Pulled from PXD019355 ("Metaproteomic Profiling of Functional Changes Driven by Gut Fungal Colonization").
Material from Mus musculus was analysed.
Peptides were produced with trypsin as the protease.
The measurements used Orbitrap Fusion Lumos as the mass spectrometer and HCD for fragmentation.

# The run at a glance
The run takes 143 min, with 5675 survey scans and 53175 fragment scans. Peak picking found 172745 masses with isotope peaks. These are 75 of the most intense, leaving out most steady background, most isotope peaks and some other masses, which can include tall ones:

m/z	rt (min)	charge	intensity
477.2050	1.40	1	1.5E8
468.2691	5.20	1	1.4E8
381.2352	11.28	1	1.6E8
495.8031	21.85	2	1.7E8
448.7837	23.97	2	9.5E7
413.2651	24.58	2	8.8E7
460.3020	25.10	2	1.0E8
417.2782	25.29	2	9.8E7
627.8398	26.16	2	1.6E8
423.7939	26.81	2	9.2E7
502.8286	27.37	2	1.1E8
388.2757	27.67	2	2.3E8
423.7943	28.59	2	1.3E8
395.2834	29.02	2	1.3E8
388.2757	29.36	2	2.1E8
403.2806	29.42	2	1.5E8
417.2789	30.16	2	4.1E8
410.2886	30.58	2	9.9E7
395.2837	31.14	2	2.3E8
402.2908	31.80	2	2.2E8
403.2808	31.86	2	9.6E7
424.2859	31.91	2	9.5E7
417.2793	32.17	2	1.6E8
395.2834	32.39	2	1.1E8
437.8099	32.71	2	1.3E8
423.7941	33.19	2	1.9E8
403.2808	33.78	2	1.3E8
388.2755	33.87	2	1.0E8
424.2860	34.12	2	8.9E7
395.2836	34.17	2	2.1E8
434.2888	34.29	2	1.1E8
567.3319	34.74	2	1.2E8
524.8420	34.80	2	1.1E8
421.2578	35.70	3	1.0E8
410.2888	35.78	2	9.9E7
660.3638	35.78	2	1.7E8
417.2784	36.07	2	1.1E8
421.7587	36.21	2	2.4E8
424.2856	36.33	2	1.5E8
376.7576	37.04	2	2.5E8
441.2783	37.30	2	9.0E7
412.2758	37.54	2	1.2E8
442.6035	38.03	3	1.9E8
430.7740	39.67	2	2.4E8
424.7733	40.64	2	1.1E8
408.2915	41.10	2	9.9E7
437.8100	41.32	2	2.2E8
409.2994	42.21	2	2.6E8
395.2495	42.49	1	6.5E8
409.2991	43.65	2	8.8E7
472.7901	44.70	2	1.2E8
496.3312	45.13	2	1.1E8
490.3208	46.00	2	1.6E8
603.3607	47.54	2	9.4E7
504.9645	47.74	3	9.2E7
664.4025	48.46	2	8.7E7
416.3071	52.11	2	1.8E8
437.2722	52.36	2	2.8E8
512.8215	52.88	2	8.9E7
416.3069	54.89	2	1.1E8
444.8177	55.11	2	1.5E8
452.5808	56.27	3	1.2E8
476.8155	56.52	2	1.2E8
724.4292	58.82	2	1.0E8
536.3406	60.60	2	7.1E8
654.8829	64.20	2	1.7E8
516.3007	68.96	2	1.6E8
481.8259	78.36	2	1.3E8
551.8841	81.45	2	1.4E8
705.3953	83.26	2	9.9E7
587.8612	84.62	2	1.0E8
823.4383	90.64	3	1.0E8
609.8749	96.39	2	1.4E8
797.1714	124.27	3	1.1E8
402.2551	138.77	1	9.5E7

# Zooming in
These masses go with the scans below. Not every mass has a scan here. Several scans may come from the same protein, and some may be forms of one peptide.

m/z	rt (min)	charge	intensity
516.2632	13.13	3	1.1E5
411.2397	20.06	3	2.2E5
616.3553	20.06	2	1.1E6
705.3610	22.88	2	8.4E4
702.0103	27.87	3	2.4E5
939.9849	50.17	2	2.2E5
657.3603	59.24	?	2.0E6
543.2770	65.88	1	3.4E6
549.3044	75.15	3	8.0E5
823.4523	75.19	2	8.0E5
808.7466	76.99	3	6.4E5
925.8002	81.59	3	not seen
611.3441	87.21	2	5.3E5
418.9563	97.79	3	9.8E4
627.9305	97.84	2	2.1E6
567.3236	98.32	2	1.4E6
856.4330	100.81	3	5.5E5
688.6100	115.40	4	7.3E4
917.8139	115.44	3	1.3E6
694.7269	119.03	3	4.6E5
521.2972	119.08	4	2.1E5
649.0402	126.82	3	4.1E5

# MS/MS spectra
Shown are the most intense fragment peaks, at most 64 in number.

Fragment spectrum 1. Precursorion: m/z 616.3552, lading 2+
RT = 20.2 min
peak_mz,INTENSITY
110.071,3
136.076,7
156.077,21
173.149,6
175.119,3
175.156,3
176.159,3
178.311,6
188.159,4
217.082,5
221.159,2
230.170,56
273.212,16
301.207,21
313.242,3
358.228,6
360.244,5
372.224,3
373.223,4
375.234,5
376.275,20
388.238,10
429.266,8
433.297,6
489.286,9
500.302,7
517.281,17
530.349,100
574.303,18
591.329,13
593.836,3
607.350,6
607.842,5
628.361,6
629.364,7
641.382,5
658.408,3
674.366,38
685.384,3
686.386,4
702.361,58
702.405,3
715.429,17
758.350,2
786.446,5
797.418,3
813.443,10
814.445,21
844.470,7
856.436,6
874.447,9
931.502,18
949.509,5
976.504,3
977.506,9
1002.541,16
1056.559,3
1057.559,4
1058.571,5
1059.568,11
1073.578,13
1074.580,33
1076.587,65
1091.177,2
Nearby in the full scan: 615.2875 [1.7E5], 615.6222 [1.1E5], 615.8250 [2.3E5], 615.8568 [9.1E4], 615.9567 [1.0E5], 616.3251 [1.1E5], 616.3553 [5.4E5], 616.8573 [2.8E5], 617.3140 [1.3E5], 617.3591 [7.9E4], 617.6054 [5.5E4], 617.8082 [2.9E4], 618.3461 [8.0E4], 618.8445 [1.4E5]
Peak annotations: {"y1 +K[+229.1629]": 376.275, "y2 +G": 433.297, "y3 +P": 530.349, "y4 +Q": 658.408, "y5 +G": 715.429, "y6 +E": 844.470, "y7 +S": 931.502, "b1 +[+229.1629]-A": 301.207, "b2 +S": 388.238, "b3 +E": 517.281, "b4 +G": 574.303, "b5 +Q": 702.361, "b7 +PG": 856.436, "y4-NH3": 641.382, "a1": 273.212, "a2": 360.244, "a3": 489.286, "a5": 674.366, "precursor-H2O 2+": 607.350, "precursor-NH3 2+": 607.842, "SE internal": 217.082, "intact tag": 230.170}
Best candidate: [+229.1629]-ASEGQPGK[+229.1629]
Certainty: 99%

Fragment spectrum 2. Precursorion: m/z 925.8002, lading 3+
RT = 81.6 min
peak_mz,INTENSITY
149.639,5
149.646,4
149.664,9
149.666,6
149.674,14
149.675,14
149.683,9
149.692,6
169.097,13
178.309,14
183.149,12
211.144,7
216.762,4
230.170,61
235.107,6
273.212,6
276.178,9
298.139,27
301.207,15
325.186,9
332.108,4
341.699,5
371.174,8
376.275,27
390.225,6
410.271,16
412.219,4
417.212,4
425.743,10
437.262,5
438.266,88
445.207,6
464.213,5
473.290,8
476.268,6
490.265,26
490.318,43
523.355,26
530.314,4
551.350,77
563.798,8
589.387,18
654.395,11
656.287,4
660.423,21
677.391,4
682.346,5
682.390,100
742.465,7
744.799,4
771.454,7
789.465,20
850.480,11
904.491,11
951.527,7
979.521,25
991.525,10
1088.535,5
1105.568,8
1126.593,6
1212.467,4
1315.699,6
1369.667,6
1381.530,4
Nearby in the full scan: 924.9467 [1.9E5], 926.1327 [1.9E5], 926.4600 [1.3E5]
Peak annotations: {"y1 +K[+229.1629]": 376.275, "y2 +N": 490.318, "y3 +V": 589.387, "y4 +A": 660.423, "y5 +E": 789.465, "y6 +D": 904.491, "y7 +S": 991.525, "y8 +N": 1105.568, "y10 +PL": 1315.699, "b1 +[+229.1629]-A": 301.207, "b2 +H": 438.266, "b3 +I": 551.350, "b3 2+": 276.178, "b4 +M": 682.390, "b4 2+": 341.699, "b5 2+ +P": 390.225, "b6 +A": 850.480, "b6 2+": 425.743, "b7 +E": 979.521, "b7 2+": 490.265, "b8 +F": 1126.593, "b8 2+": 563.798, "y2-NH3": 473.290, "y5-H2O": 771.454, "y8-NH3": 1088.535, "a1": 273.212, "a2": 410.271, "a3": 523.355, "a4": 654.395, "a7": 951.527, "PA internal": 169.097, "PL-CO internal": 183.149, "PL internal": 211.144, "FS internal": 235.107, "PAE internal": 298.139, "PLN internal": 325.186, "SDE internal": 332.108, "C[+57.0215]PL internal": 371.174, "PLNS internal": 412.219, "PAEF internal": 445.207, "PLNSDE internal": 656.287, "intact tag": 230.170}
Best candidate: [+229.1629]-AHIMPAEFSSC[+57.0215]PLNSDEAVNK[+229.1629]
Certainty: 99%

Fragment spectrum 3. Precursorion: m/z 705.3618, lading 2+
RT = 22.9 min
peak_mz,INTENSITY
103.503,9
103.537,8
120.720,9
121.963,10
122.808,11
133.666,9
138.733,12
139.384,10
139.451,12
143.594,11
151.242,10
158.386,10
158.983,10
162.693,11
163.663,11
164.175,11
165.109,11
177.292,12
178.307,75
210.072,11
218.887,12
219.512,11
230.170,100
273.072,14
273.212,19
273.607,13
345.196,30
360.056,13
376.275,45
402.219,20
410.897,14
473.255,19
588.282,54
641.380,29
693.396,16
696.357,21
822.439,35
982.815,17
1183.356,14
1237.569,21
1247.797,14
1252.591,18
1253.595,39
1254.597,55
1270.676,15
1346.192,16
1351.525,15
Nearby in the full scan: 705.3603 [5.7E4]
Peak annotations: {"y1 +K[+229.1629]": 376.275, "y4 +TSE": 693.396, "y5 +E": 822.439, "b1 +[+229.1629]-D": 345.196, "b2 +G": 402.219, "b3 +A": 473.255, "b4 +D": 588.282, "precursor-H2O 2+": 696.357, "intact tag": 230.170}
Best candidate: [+229.1629]-DGADETSEK[+229.1629]
Certainty: 99%

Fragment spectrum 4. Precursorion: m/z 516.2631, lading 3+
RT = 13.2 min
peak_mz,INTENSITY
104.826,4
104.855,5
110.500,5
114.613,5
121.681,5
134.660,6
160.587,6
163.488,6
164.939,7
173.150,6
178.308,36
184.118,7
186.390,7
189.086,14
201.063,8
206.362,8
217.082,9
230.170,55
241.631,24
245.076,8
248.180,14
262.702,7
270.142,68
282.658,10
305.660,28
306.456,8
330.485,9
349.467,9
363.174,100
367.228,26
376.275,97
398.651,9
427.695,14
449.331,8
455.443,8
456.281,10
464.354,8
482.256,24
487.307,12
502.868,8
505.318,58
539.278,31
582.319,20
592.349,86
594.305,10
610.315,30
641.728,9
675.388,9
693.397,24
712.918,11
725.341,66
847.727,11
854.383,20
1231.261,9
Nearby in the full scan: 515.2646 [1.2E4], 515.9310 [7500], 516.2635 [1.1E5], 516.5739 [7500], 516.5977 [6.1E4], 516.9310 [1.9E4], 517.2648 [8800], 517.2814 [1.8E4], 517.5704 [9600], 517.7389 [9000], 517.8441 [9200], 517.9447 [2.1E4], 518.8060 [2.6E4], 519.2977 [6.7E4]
Compared with scan 3, this peptide measures about 137.06 Da heavier. Recurring here: that scan's y1 and y4. Shifted by that mass: scan 3's b1 to 482.256 (b2 here), b2 to 539.278 (b3 here), b3 to 610.315 (b4 here), b4 to 725.341 (b5 here).
Peak annotations: {"y1 +K[+229.1629]": 376.275, "y2 +E": 505.318, "y3 +S": 592.349, "y4 +T": 693.397, "b1 +[+229.1629]-H": 367.228, "b1 2+": 184.118, "b2 +D": 482.256, "b2 2+": 241.631, "b3 +G": 539.278, "b3 2+": 270.142, "b4 +A": 610.315, "b4 2+": 305.660, "b5 +D": 725.341, "b5 2+": 363.174, "b6 +E": 854.383, "b6 2+": 427.695, "y2-H2O": 487.307, "y4-H2O": 675.388, "a4": 582.319, "TS internal": 189.086, "SE internal": 217.082, "DE internal": 245.076, "intact tag": 230.170}
Best candidate: [+229.1629]-HDGADETSEK[+229.1629]
Certainty: 99%

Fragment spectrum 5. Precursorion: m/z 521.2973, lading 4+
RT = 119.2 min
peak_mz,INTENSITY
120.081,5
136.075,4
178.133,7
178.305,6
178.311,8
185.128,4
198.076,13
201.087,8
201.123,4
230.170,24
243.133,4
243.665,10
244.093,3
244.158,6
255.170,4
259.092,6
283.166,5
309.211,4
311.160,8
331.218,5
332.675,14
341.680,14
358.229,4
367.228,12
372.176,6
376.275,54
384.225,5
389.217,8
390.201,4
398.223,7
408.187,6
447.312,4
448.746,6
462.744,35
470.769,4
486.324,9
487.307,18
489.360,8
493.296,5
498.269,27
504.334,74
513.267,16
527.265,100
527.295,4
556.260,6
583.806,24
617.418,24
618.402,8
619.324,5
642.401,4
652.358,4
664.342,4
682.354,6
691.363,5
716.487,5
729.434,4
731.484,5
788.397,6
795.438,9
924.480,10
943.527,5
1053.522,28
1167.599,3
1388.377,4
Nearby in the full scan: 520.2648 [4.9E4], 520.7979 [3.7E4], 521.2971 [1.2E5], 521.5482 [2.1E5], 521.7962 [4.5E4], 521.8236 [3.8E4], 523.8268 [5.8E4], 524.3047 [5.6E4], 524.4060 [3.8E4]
Peak annotations: {"y1 +K[+229.1629]": 376.275, "y2 +Q": 504.334, "y3 +L": 617.418, "y3 2+": 309.211, "y4 +V": 716.487, "b1 +[+229.1629]-H": 367.228, "b2 +M": 498.269, "b4 +PS": 682.354, "b4 2+": 341.680, "b5 +L": 795.438, "b5 2+": 398.223, "b6 +E": 924.480, "b6 2+": 462.744, "b7 +E": 1053.522, "b7 2+": 527.265, "b8 2+ +L": 583.806, "b9 2+ +A": 619.324, "y2-H2O": 486.324, "y2-NH3": 487.307, "y2-NH3 2+": 244.158, "b4-H2O": 664.342, "b4-H2O 2+": 332.675, "b5-H2O 2+": 389.217, "LA internal": 185.128, "AE internal": 201.087, "SL internal": 201.123, "LE internal": 243.133, "EE internal": 259.092, "LEE internal": 372.176, "PSLEE internal": 556.260, "intact tag": 230.170}
Best candidate: [+229.1629]-HMPSLEELAEVLQK[+229.1629]
Certainty: 99%

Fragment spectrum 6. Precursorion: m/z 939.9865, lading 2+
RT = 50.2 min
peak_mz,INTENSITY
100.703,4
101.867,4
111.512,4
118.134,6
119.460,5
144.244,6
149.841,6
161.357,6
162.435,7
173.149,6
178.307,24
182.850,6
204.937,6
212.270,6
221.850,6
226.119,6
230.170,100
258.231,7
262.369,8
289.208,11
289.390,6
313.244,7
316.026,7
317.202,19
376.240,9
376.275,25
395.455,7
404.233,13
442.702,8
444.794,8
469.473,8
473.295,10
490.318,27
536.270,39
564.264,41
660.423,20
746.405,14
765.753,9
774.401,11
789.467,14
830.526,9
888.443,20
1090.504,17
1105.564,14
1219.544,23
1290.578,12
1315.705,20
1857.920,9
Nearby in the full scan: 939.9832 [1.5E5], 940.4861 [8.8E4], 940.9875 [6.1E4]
Relative to scan 2, the neutral mass is about 896.42 Da lighter. The peaks in common include scan 2's y1, y2, y4, y5, y8 and y10.
Peak annotations: {"y1 +K[+229.1629]": 376.275, "y2 +N": 490.318, "y4 +AV": 660.423, "y5 +E": 789.467, "y8 +NSD": 1105.564, "y10 +PL": 1315.705, "b1 +[+229.1629]-S": 317.202, "b2 +S": 404.233, "b3 +C[+57.0215]": 564.264, "b5 +PL": 774.401, "b6 +N": 888.443, "b8 +SD": 1090.504, "b9 +E": 1219.544, "b10 +A": 1290.578, "y2-NH3": 473.295, "a1": 289.208, "a2": 376.240, "a3": 536.270, "a5": 746.405, "intact tag": 230.170}
Best candidate: [+229.1629]-SSC[+57.0215]PLNSDEAVNK[+229.1629]
Certainty: 99%

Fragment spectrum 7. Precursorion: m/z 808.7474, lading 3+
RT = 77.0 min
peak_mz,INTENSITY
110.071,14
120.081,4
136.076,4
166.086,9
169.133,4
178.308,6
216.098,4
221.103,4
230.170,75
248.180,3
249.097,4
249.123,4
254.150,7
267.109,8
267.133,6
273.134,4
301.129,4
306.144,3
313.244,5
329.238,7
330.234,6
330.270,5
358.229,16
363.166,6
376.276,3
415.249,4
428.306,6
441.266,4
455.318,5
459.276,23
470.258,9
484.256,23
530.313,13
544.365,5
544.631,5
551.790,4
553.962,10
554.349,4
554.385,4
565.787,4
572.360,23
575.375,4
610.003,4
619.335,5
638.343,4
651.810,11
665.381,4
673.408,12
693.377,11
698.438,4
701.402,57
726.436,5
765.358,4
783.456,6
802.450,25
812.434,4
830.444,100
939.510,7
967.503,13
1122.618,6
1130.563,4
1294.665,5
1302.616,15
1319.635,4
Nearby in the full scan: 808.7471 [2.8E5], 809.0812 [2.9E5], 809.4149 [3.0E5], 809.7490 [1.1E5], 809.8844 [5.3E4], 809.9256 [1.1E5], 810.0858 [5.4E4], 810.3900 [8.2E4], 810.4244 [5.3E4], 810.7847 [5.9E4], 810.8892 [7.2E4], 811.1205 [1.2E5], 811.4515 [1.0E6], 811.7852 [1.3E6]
Peak annotations: {"y1 +F": 166.086, "y2 +T": 267.133, "y8": 765.358, "y9 +K[+229.1629]": 1122.618, "y11 +GD": 1294.665, "b1 +[+229.1629]-Q": 358.229, "b2 +T": 459.276, "b3 +L": 572.360, "b4 +E": 701.402, "b5 +E": 830.444, "b6 +H": 967.503, "b6 2+": 484.256, "b7 +Y": 1130.563, "b7 2+": 565.787, "b9 +GD": 1302.616, "b9 2+": 651.810, "y2-H2O": 249.123, "y3-H2O": 306.144, "y4-H2O": 363.166, "b2-H2O": 441.266, "b3-H2O": 554.349, "b5-H2O": 812.434, "a1": 330.234, "a3": 544.365, "a4": 673.408, "a5": 802.450, "a6": 939.510, "GGT internal": 216.098, "EH-H2O internal": 249.097, "PVG internal": 254.150, "EH internal": 267.109, "HY-CO internal": 273.134, "HY internal": 301.129, "K[+229.1629]P internal": 455.318, "GDK[+229.1629] internal": 530.313, "K[+229.1629]PV internal": 554.385, "YGDK[+229.1629] internal": 693.377, "imm H": 110.071, "imm F": 120.081, "imm Y": 136.076, "intact tag": 230.170}
Best candidate: [+229.1629]-QTLEEHYGDK[+229.1629]PVGMGGTF
Certainty: 99%

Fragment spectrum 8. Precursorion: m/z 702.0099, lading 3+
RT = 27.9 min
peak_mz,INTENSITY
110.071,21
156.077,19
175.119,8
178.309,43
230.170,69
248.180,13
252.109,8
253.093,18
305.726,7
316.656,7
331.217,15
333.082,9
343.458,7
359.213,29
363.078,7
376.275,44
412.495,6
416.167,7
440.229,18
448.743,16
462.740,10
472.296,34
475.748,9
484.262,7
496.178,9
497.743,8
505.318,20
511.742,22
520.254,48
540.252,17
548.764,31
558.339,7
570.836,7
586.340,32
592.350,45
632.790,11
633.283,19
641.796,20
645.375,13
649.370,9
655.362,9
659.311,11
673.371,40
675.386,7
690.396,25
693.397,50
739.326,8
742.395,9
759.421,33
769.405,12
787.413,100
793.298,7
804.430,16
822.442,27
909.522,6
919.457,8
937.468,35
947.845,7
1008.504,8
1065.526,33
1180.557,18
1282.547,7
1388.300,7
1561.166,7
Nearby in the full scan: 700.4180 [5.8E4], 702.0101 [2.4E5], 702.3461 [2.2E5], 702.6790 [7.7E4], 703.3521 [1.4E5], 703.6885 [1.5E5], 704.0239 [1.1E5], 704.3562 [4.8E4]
Compared with scan 4, the neutral mass is about 557.24 Da heavier. Recurring here: scan 4's y1, y2, y3 and y4. Shifted by that mass, divided by the ion's charge: scan 4's b1 2+ to 462.740 (b6 2+ here), b2 2+ to 520.254 (b7 2+ here), b3 2+ to 548.764 (b8 2+ here), b5 2+ to 641.796 (b10 2+ here).
Peak annotations: {"y1 +K[+229.1629]": 376.275, "y2 +E": 505.318, "y3 +S": 592.350, "y4 +T": 693.397, "y5 +E": 822.442, "y6 +D": 937.468, "y7 +A": 1008.504, "y8 +G": 1065.526, "y9 +D": 1180.557, "y10 2+ +H": 659.311, "b1 +[+229.1629]-E": 359.213, "b2 +L": 472.296, "b3 +N": 586.340, "b4 +S": 673.371, "b5 +N": 787.413, "b6 2+ +H": 462.740, "b7 2+ +D": 520.254, "b8 2+ +G": 548.764, "b10 2+ +AD": 641.796, "y4-H2O": 675.386, "y5-H2O": 804.430, "y6-H2O": 919.457, "b4-H2O": 655.362, "b5-H2O": 769.405, "b7-NH3 2+": 511.742, "b8-NH3 2+": 540.252, "b10-H2O 2+": 632.790, "b10-NH3 2+": 633.283, "a1": 331.217, "a3": 558.339, "a4": 645.375, "a5": 759.421, "NH internal": 252.109, "HD internal": 253.093, "imm H": 110.071, "intact tag": 230.170}
Best candidate: [+229.1629]-ELNSNHDGADETSEK[+229.1629]
Certainty: 99%

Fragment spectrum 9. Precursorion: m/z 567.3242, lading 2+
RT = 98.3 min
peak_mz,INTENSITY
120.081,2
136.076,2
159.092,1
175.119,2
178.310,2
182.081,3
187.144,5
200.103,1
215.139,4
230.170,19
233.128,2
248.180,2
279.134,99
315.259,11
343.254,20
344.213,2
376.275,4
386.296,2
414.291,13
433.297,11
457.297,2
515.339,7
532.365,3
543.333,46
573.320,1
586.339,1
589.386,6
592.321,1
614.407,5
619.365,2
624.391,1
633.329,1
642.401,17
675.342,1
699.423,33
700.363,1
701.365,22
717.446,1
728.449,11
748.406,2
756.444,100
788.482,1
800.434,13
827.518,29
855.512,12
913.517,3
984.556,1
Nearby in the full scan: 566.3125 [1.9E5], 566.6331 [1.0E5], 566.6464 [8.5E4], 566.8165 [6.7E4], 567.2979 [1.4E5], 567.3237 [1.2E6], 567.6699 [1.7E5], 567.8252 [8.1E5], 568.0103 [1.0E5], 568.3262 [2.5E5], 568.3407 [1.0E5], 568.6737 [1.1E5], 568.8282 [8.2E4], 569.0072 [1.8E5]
Peak annotations: {"y1 +Y": 182.081, "y2 +P": 279.134, "b1 +[+229.1629]-I": 343.254, "b2 +A": 414.291, "b3 +E": 543.333, "b4 +V": 642.401, "b5 +G": 699.423, "b6 +G": 756.444, "b7 +V": 855.512, "b4-H2O": 624.391, "a1": 315.259, "a2": 386.296, "a3": 515.339, "a4": 614.407, "a6": 728.449, "a7": 827.518, "imm Y": 136.076, "intact tag": 230.170}
Best candidate: [+229.1629]-IAEVGGVPY
Certainty: 99%

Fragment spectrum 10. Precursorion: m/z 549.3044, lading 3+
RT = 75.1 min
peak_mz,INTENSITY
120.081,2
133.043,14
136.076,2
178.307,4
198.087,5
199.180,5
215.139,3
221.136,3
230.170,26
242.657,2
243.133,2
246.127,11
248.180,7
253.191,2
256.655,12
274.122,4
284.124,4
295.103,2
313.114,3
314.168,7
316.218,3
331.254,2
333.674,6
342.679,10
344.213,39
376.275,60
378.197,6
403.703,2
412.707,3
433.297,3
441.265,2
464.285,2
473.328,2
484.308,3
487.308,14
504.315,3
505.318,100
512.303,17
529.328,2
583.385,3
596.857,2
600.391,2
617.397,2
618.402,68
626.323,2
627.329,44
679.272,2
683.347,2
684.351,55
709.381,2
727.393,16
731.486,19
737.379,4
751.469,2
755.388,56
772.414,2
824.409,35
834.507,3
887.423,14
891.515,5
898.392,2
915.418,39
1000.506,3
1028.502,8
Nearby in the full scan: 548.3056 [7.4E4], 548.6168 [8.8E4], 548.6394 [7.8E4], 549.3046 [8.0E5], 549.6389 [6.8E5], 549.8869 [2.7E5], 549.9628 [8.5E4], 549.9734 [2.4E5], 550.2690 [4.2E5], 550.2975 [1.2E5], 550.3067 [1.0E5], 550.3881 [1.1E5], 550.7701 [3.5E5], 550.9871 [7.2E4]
Peak annotations: {"y1 +K[+229.1629]": 376.275, "y2 +E": 505.318, "y3 +L": 618.402, "y4 +L": 731.486, "y5 +C[+57.0215]": 891.515, "b1 +[+229.1629]-N": 344.213, "b2 +P": 441.265, "b3 +A": 512.303, "b4 +D": 627.329, "b5 +G": 684.351, "b6 +A": 755.388, "b7 +C[+57.0215]": 915.418, "b8 +L": 1028.502, "y2-H2O": 487.308, "y3-H2O": 600.391, "b6-H2O": 737.379, "b7-NH3": 898.392, "a1": 316.218, "a3": 484.308, "a6": 727.393, "a7": 887.423, "a8": 1000.506, "LE-CO internal": 215.139, "LE internal": 243.133, "C[+57.0215]L-CO internal": 246.127, "C[+57.0215]L internal": 274.122, "PAD internal": 284.124, "imm C(cam)": 133.043, "intact tag": 230.170}
Best candidate: [+229.1629]-NPADGAC[+57.0215]LLEK[+229.1629]
Certainty: 99%

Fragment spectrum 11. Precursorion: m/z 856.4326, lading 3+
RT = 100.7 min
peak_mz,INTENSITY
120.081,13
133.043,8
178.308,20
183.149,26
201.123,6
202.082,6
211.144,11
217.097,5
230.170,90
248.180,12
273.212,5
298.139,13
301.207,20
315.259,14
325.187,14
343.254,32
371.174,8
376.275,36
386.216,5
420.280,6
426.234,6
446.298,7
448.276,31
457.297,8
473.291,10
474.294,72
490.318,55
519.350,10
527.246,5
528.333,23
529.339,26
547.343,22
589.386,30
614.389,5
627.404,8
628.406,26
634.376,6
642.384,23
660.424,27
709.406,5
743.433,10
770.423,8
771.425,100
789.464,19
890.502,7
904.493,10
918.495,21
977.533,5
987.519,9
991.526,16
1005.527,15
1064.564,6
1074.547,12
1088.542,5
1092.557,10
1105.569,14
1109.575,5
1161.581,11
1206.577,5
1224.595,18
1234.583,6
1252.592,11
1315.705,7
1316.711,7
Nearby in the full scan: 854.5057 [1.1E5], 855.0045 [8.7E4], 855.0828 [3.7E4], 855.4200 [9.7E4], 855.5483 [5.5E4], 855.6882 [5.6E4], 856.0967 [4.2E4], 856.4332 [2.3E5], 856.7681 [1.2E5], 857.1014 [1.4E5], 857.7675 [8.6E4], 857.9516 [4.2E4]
Against scan 2, the neutral mass is about 208.10 Da lighter. The peaks in common include scan 2's y2, y3, y4, y5, y6, y7, y8 and y10. Moved by the same mass: scan 2's b3 to 343.254 (b1 here), b4 to 474.294 (b2 here), b6 to 642.384 (b4 here), b7 to 771.425 (b5 here), b8 to 918.495 (b6 here).
Peak annotations: {"y1 +K[+229.1629]": 376.275, "y2 +N": 490.318, "y3 +V": 589.386, "y4 +A": 660.424, "y5 +E": 789.464, "y6 +D": 904.493, "y7 +S": 991.526, "y8 +N": 1105.569, "y10 +PL": 1315.705, "b1 +[+229.1629]-I": 343.254, "b2 +M": 474.294, "b4 +PA": 642.384, "b5 +E": 771.425, "b6 +F": 918.495, "b7 +S": 1005.527, "b8 +S": 1092.557, "b9 +C[+57.0215]": 1252.592, "y2-NH3": 473.291, "y8-NH3": 1088.542, "b7-H2O": 987.519, "b8-H2O": 1074.547, "b9-H2O": 1234.583, "a1": 315.259, "a2": 446.298, "a4": 614.389, "a5": 743.433, "a6": 890.502, "a7": 977.533, "a8": 1064.564, "a9": 1224.595, "PL-CO internal": 183.149, "NS internal": 202.082, "PL internal": 211.144, "PAE internal": 298.139, "PLN internal": 325.187, "C[+57.0215]PL internal": 371.174, "PLNSD internal": 527.246, "imm F": 120.081, "imm C(cam)": 133.043, "intact tag": 230.170, "y10 isotope": 1316.711}
Best candidate: [+229.1629]-IMPAEFSSC[+57.0215]PLNSDEAVNK[+229.1629]
Certainty: 99%

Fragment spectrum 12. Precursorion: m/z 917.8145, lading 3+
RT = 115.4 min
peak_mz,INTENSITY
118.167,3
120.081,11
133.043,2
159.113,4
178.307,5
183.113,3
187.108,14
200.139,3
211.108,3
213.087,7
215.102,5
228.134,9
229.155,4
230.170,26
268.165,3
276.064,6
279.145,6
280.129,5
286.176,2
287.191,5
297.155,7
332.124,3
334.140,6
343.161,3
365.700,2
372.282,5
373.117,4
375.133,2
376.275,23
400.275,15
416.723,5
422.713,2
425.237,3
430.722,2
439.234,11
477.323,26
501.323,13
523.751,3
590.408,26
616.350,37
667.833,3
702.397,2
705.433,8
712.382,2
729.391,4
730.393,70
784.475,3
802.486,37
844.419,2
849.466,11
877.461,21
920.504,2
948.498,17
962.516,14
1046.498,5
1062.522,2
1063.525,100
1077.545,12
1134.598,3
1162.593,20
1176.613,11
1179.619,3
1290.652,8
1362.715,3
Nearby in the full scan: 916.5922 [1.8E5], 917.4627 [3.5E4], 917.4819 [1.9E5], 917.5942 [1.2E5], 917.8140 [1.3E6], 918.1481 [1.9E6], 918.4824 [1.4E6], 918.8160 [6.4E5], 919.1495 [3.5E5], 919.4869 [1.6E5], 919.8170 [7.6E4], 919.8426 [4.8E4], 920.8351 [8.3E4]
Peak annotations: {"y1 +K[+229.1629]": 376.275, "y2 +T": 477.323, "y3 +L": 590.408, "y4 +D": 705.433, "y5 +P": 802.486, "y6 +C[+57.0215]": 962.516, "y7 +D": 1077.545, "y8 +V": 1176.613, "y10 +SV": 1362.715, "b1 +[+229.1629]-G": 287.191, "b2 +L": 400.275, "b3 +T": 501.323, "b4 +D": 616.350, "b5 +N": 730.393, "b6 +F": 877.461, "b7 +A": 948.498, "b8 +D": 1063.525, "b9 +V": 1162.593, "b10 +Q": 1290.652, "y5-H2O": 784.475, "b5-H2O": 712.382, "b8-NH3": 1046.498, "a2": 372.282, "a5": 702.397, "a6": 849.466, "a7": 920.504, "a9": 1134.598, "VS-CO internal": 159.113, "VS internal": 187.108, "VQ-CO internal": 200.139, "PD internal": 213.087, "DV internal": 215.102, "VQ internal": 228.134, "VSV-H2O internal": 268.165, "DC[+57.0215] internal": 276.064, "VSV internal": 286.176, "FAD internal": 334.140, "DVQ internal": 343.161, "DC[+57.0215]P internal": 373.117, "VDC[+57.0215] internal": 375.133, "imm F": 120.081, "imm C(cam)": 133.043, "intact tag": 230.170}
Best candidate: [+229.1629]-GLTDNFADVQVSVVDC[+57.0215]PDLTK[+229.1629]
Certainty: 99%

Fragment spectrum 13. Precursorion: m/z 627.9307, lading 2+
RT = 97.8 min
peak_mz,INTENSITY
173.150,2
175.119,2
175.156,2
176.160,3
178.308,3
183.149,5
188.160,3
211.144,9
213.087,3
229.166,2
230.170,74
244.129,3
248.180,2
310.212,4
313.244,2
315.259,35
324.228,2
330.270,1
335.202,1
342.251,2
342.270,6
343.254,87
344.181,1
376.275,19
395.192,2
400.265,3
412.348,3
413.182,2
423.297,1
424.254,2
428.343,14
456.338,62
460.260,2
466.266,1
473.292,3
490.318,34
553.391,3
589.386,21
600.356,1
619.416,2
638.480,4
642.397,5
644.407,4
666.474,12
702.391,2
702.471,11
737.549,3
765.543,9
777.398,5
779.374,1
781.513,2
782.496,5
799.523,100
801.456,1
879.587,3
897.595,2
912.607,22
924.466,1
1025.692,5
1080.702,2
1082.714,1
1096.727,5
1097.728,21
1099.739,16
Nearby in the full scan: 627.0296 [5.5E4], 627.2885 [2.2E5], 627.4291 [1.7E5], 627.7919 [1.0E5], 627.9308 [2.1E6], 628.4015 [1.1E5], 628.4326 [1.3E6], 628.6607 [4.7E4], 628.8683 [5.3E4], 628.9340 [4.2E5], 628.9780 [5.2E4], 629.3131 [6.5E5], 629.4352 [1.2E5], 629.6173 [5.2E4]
Peak annotations: {"y1 +K[+229.1629]": 376.275, "y2 +N": 490.318, "y3 +V": 589.386, "y4 +L": 702.471, "y5 +P": 799.523, "y5 2+": 400.265, "y6 +L": 912.607, "b1 +[+229.1629]-L": 343.254, "b2 +L": 456.338, "b3 +P": 553.391, "b4 +L": 666.474, "b5 +V": 765.543, "b6 +N": 879.587, "y2-NH3": 473.292, "y5-NH3": 782.496, "a1": 315.259, "a2": 428.343, "a4": 638.480, "a5": 737.549, "precursor-NH3 2+": 619.416, "LP-CO internal": 183.149, "LP internal": 211.144, "PLV internal": 310.212, "LPL internal": 324.228, "LPLV internal": 423.297, "PLVN internal": 424.254, "intact tag": 230.170}
Best candidate: [+229.1629]-LLPLVNK[+229.1629]
Certainty: 95%

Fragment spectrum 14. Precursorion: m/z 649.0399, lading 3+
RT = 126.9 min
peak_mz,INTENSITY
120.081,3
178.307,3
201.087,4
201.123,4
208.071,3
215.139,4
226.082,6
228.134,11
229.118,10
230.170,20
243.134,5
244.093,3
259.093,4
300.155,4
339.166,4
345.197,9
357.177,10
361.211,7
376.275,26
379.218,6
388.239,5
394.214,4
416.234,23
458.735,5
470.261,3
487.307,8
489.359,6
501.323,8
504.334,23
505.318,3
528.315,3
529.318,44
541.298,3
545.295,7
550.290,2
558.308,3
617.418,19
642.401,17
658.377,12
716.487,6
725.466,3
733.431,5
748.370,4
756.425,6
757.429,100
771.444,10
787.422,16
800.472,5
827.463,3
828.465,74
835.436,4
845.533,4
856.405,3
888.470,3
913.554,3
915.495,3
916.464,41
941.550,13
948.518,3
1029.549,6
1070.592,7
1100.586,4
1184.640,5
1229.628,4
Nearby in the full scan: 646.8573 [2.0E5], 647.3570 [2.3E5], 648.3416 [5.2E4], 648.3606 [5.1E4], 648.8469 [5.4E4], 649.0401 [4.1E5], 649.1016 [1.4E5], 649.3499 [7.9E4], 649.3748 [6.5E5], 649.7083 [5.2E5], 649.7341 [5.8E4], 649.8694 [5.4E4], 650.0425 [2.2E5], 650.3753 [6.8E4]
Against scan 5, this peptide measures about 137.06 Da lighter. Shared peaks include scan 5's y1, y2, y3 and y4. Moved by the same mass: that scan's b2 to 361.211 (b1 here), b4 to 545.295 (b3 here), b5 to 658.377 (b4 here), b6 to 787.422 (b5 here), b7 to 916.464 (b6 here).
Peak annotations: {"y1 +K[+229.1629]": 376.275, "y2 +Q": 504.334, "y3 +L": 617.418, "y4 +V": 716.487, "y5 +E": 845.533, "b1 +[+229.1629]-M": 361.211, "b3 +PS": 545.295, "b4 +L": 658.377, "b5 +E": 787.422, "b6 +E": 916.464, "b7 +L": 1029.549, "b8 +A": 1100.586, "b9 +E": 1229.628, "y2-NH3": 487.307, "a6": 888.470, "AEV internal": 300.155, "EVLQ internal": 470.261, "intact tag": 230.170}
Best candidate: [+229.1629]-MPSLEELAEVLQK[+229.1629]
Certainty: 99%

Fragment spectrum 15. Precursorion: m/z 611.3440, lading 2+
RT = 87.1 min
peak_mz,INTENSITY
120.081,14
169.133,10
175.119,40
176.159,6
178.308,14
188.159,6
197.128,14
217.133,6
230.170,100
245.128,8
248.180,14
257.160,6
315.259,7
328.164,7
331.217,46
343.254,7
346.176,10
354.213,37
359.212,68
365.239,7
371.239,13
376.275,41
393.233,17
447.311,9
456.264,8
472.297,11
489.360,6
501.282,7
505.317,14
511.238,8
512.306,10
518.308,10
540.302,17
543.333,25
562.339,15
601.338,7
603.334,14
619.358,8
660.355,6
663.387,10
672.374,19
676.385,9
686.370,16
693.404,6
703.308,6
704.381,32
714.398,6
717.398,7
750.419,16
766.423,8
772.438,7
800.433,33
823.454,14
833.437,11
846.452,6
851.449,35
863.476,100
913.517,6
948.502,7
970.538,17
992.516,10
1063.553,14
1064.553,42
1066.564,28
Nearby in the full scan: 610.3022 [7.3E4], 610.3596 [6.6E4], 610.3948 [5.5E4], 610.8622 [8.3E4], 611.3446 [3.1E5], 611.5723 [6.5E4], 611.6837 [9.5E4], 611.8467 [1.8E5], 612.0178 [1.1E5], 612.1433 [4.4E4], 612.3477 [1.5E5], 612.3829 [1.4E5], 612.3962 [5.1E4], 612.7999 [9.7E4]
Peak annotations: {"y1 +R": 175.119, "y3 +PV": 371.239, "y4 +F": 518.308, "y5 +T": 619.358, "y6 +F": 766.423, "y7 +P": 863.476, "b1 +[+229.1629]-E": 359.212, "b2 +P": 456.264, "b3 +F": 603.334, "b4 +T": 704.381, "b5 +F": 851.449, "b6 +P": 948.502, "y2-NH3": 257.160, "y3-NH3": 354.213, "y4-NH3": 501.282, "y7-NH3": 846.452, "b4-H2O": 686.370, "b5-H2O": 833.437, "a1": 331.217, "a4": 676.385, "a5": 823.454, "PV-CO internal": 169.133, "PV internal": 197.128, "PF-CO internal": 217.133, "PF internal": 245.128, "PFT-H2O internal": 328.164, "PFT internal": 346.176, "imm F": 120.081, "intact tag": 230.170}
Best candidate: [+229.1629]-EPFTFPVR
Certainty: 99%

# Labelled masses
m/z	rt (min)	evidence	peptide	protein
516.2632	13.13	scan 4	[+229.1629]-HDGADETSEK[+229.1629]	Set
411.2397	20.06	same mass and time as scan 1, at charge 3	[+229.1629]-ASEGQPGK[+229.1629]	Ester hydrolase C11orf54 homolog (Q91V76)
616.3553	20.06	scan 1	[+229.1629]-ASEGQPGK[+229.1629]	Ester hydrolase C11orf54 homolog (Q91V76)
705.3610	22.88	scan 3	[+229.1629]-DGADETSEK[+229.1629]	Set
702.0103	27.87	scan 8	[+229.1629]-ELNSNHDGADETSEK[+229.1629]	Set
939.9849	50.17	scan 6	[+229.1629]-SSC[+57.0215]PLNSDEAVNK[+229.1629]	Ester hydrolase C11orf54 homolog (Q91V76)
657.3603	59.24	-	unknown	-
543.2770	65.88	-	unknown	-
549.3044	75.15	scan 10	[+229.1629]-NPADGAC[+57.0215]LLEK[+229.1629]	Ester hydrolase C11orf54 homolog (Q91V76)
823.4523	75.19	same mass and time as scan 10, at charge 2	[+229.1629]-NPADGAC[+57.0215]LLEK[+229.1629]	Ester hydrolase C11orf54 homolog (Q91V76)
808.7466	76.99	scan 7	[+229.1629]-QTLEEHYGDK[+229.1629]PVGMGGTF	Ester hydrolase C11orf54 homolog (Q91V76)
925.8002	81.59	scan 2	[+229.1629]-AHIMPAEFSSC[+57.0215]PLNSDEAVNK[+229.1629]	Ester hydrolase C11orf54 homolog (Q91V76)
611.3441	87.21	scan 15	[+229.1629]-EPFTFPVR	Ester hydrolase C11orf54 homolog (Q91V76)
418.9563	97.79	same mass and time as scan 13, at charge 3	[+229.1629]-LLPLVNK[+229.1629]	Ester hydrolase C11orf54 homolog (Q91V76) (or a close relative)
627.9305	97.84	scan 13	[+229.1629]-LLPLVNK[+229.1629]	Ester hydrolase C11orf54 homolog (Q91V76) (or a close relative)
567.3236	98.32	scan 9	[+229.1629]-IAEVGGVPY	Ester hydrolase C11orf54 homolog (Q91V76)
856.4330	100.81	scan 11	[+229.1629]-IMPAEFSSC[+57.0215]PLNSDEAVNK[+229.1629]	Ester hydrolase C11orf54 homolog (Q91V76)
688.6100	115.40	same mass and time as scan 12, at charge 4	[+229.1629]-GLTDNFADVQVSVVDC[+57.0215]PDLTK[+229.1629]	Ester hydrolase C11orf54 homolog (Q91V76)
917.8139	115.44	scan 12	[+229.1629]-GLTDNFADVQVSVVDC[+57.0215]PDLTK[+229.1629]	Ester hydrolase C11orf54 homolog (Q91V76)
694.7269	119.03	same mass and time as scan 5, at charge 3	[+229.1629]-HMPSLEELAEVLQK[+229.1629]	Ester hydrolase C11orf54 homolog (Q91V76)
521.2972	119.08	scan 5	[+229.1629]-HMPSLEELAEVLQK[+229.1629]	Ester hydrolase C11orf54 homolog (Q91V76)
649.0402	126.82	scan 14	[+229.1629]-MPSLEELAEVLQK[+229.1629]	Ester hydrolase C11orf54 homolog (Q91V76)

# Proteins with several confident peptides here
- Scans 1, 2, 5, 6, 7, 9, 10, 11, 12, 13, 14 and 15: 12 peptides of Ester hydrolase C11orf54 homolog (Q91V76). These scans cover residues 9-51, 59-74, 134-144, 162-169, 190-207 and 216-236 of its 315 residues. 1 of the peptides could also come from a close relative.
- Scans 3, 4 and 8: 3 peptides of Isoform 2 of Protein SET (Set, Q9EQU5-2). These scans cover residues 12-26 of its 277 residues.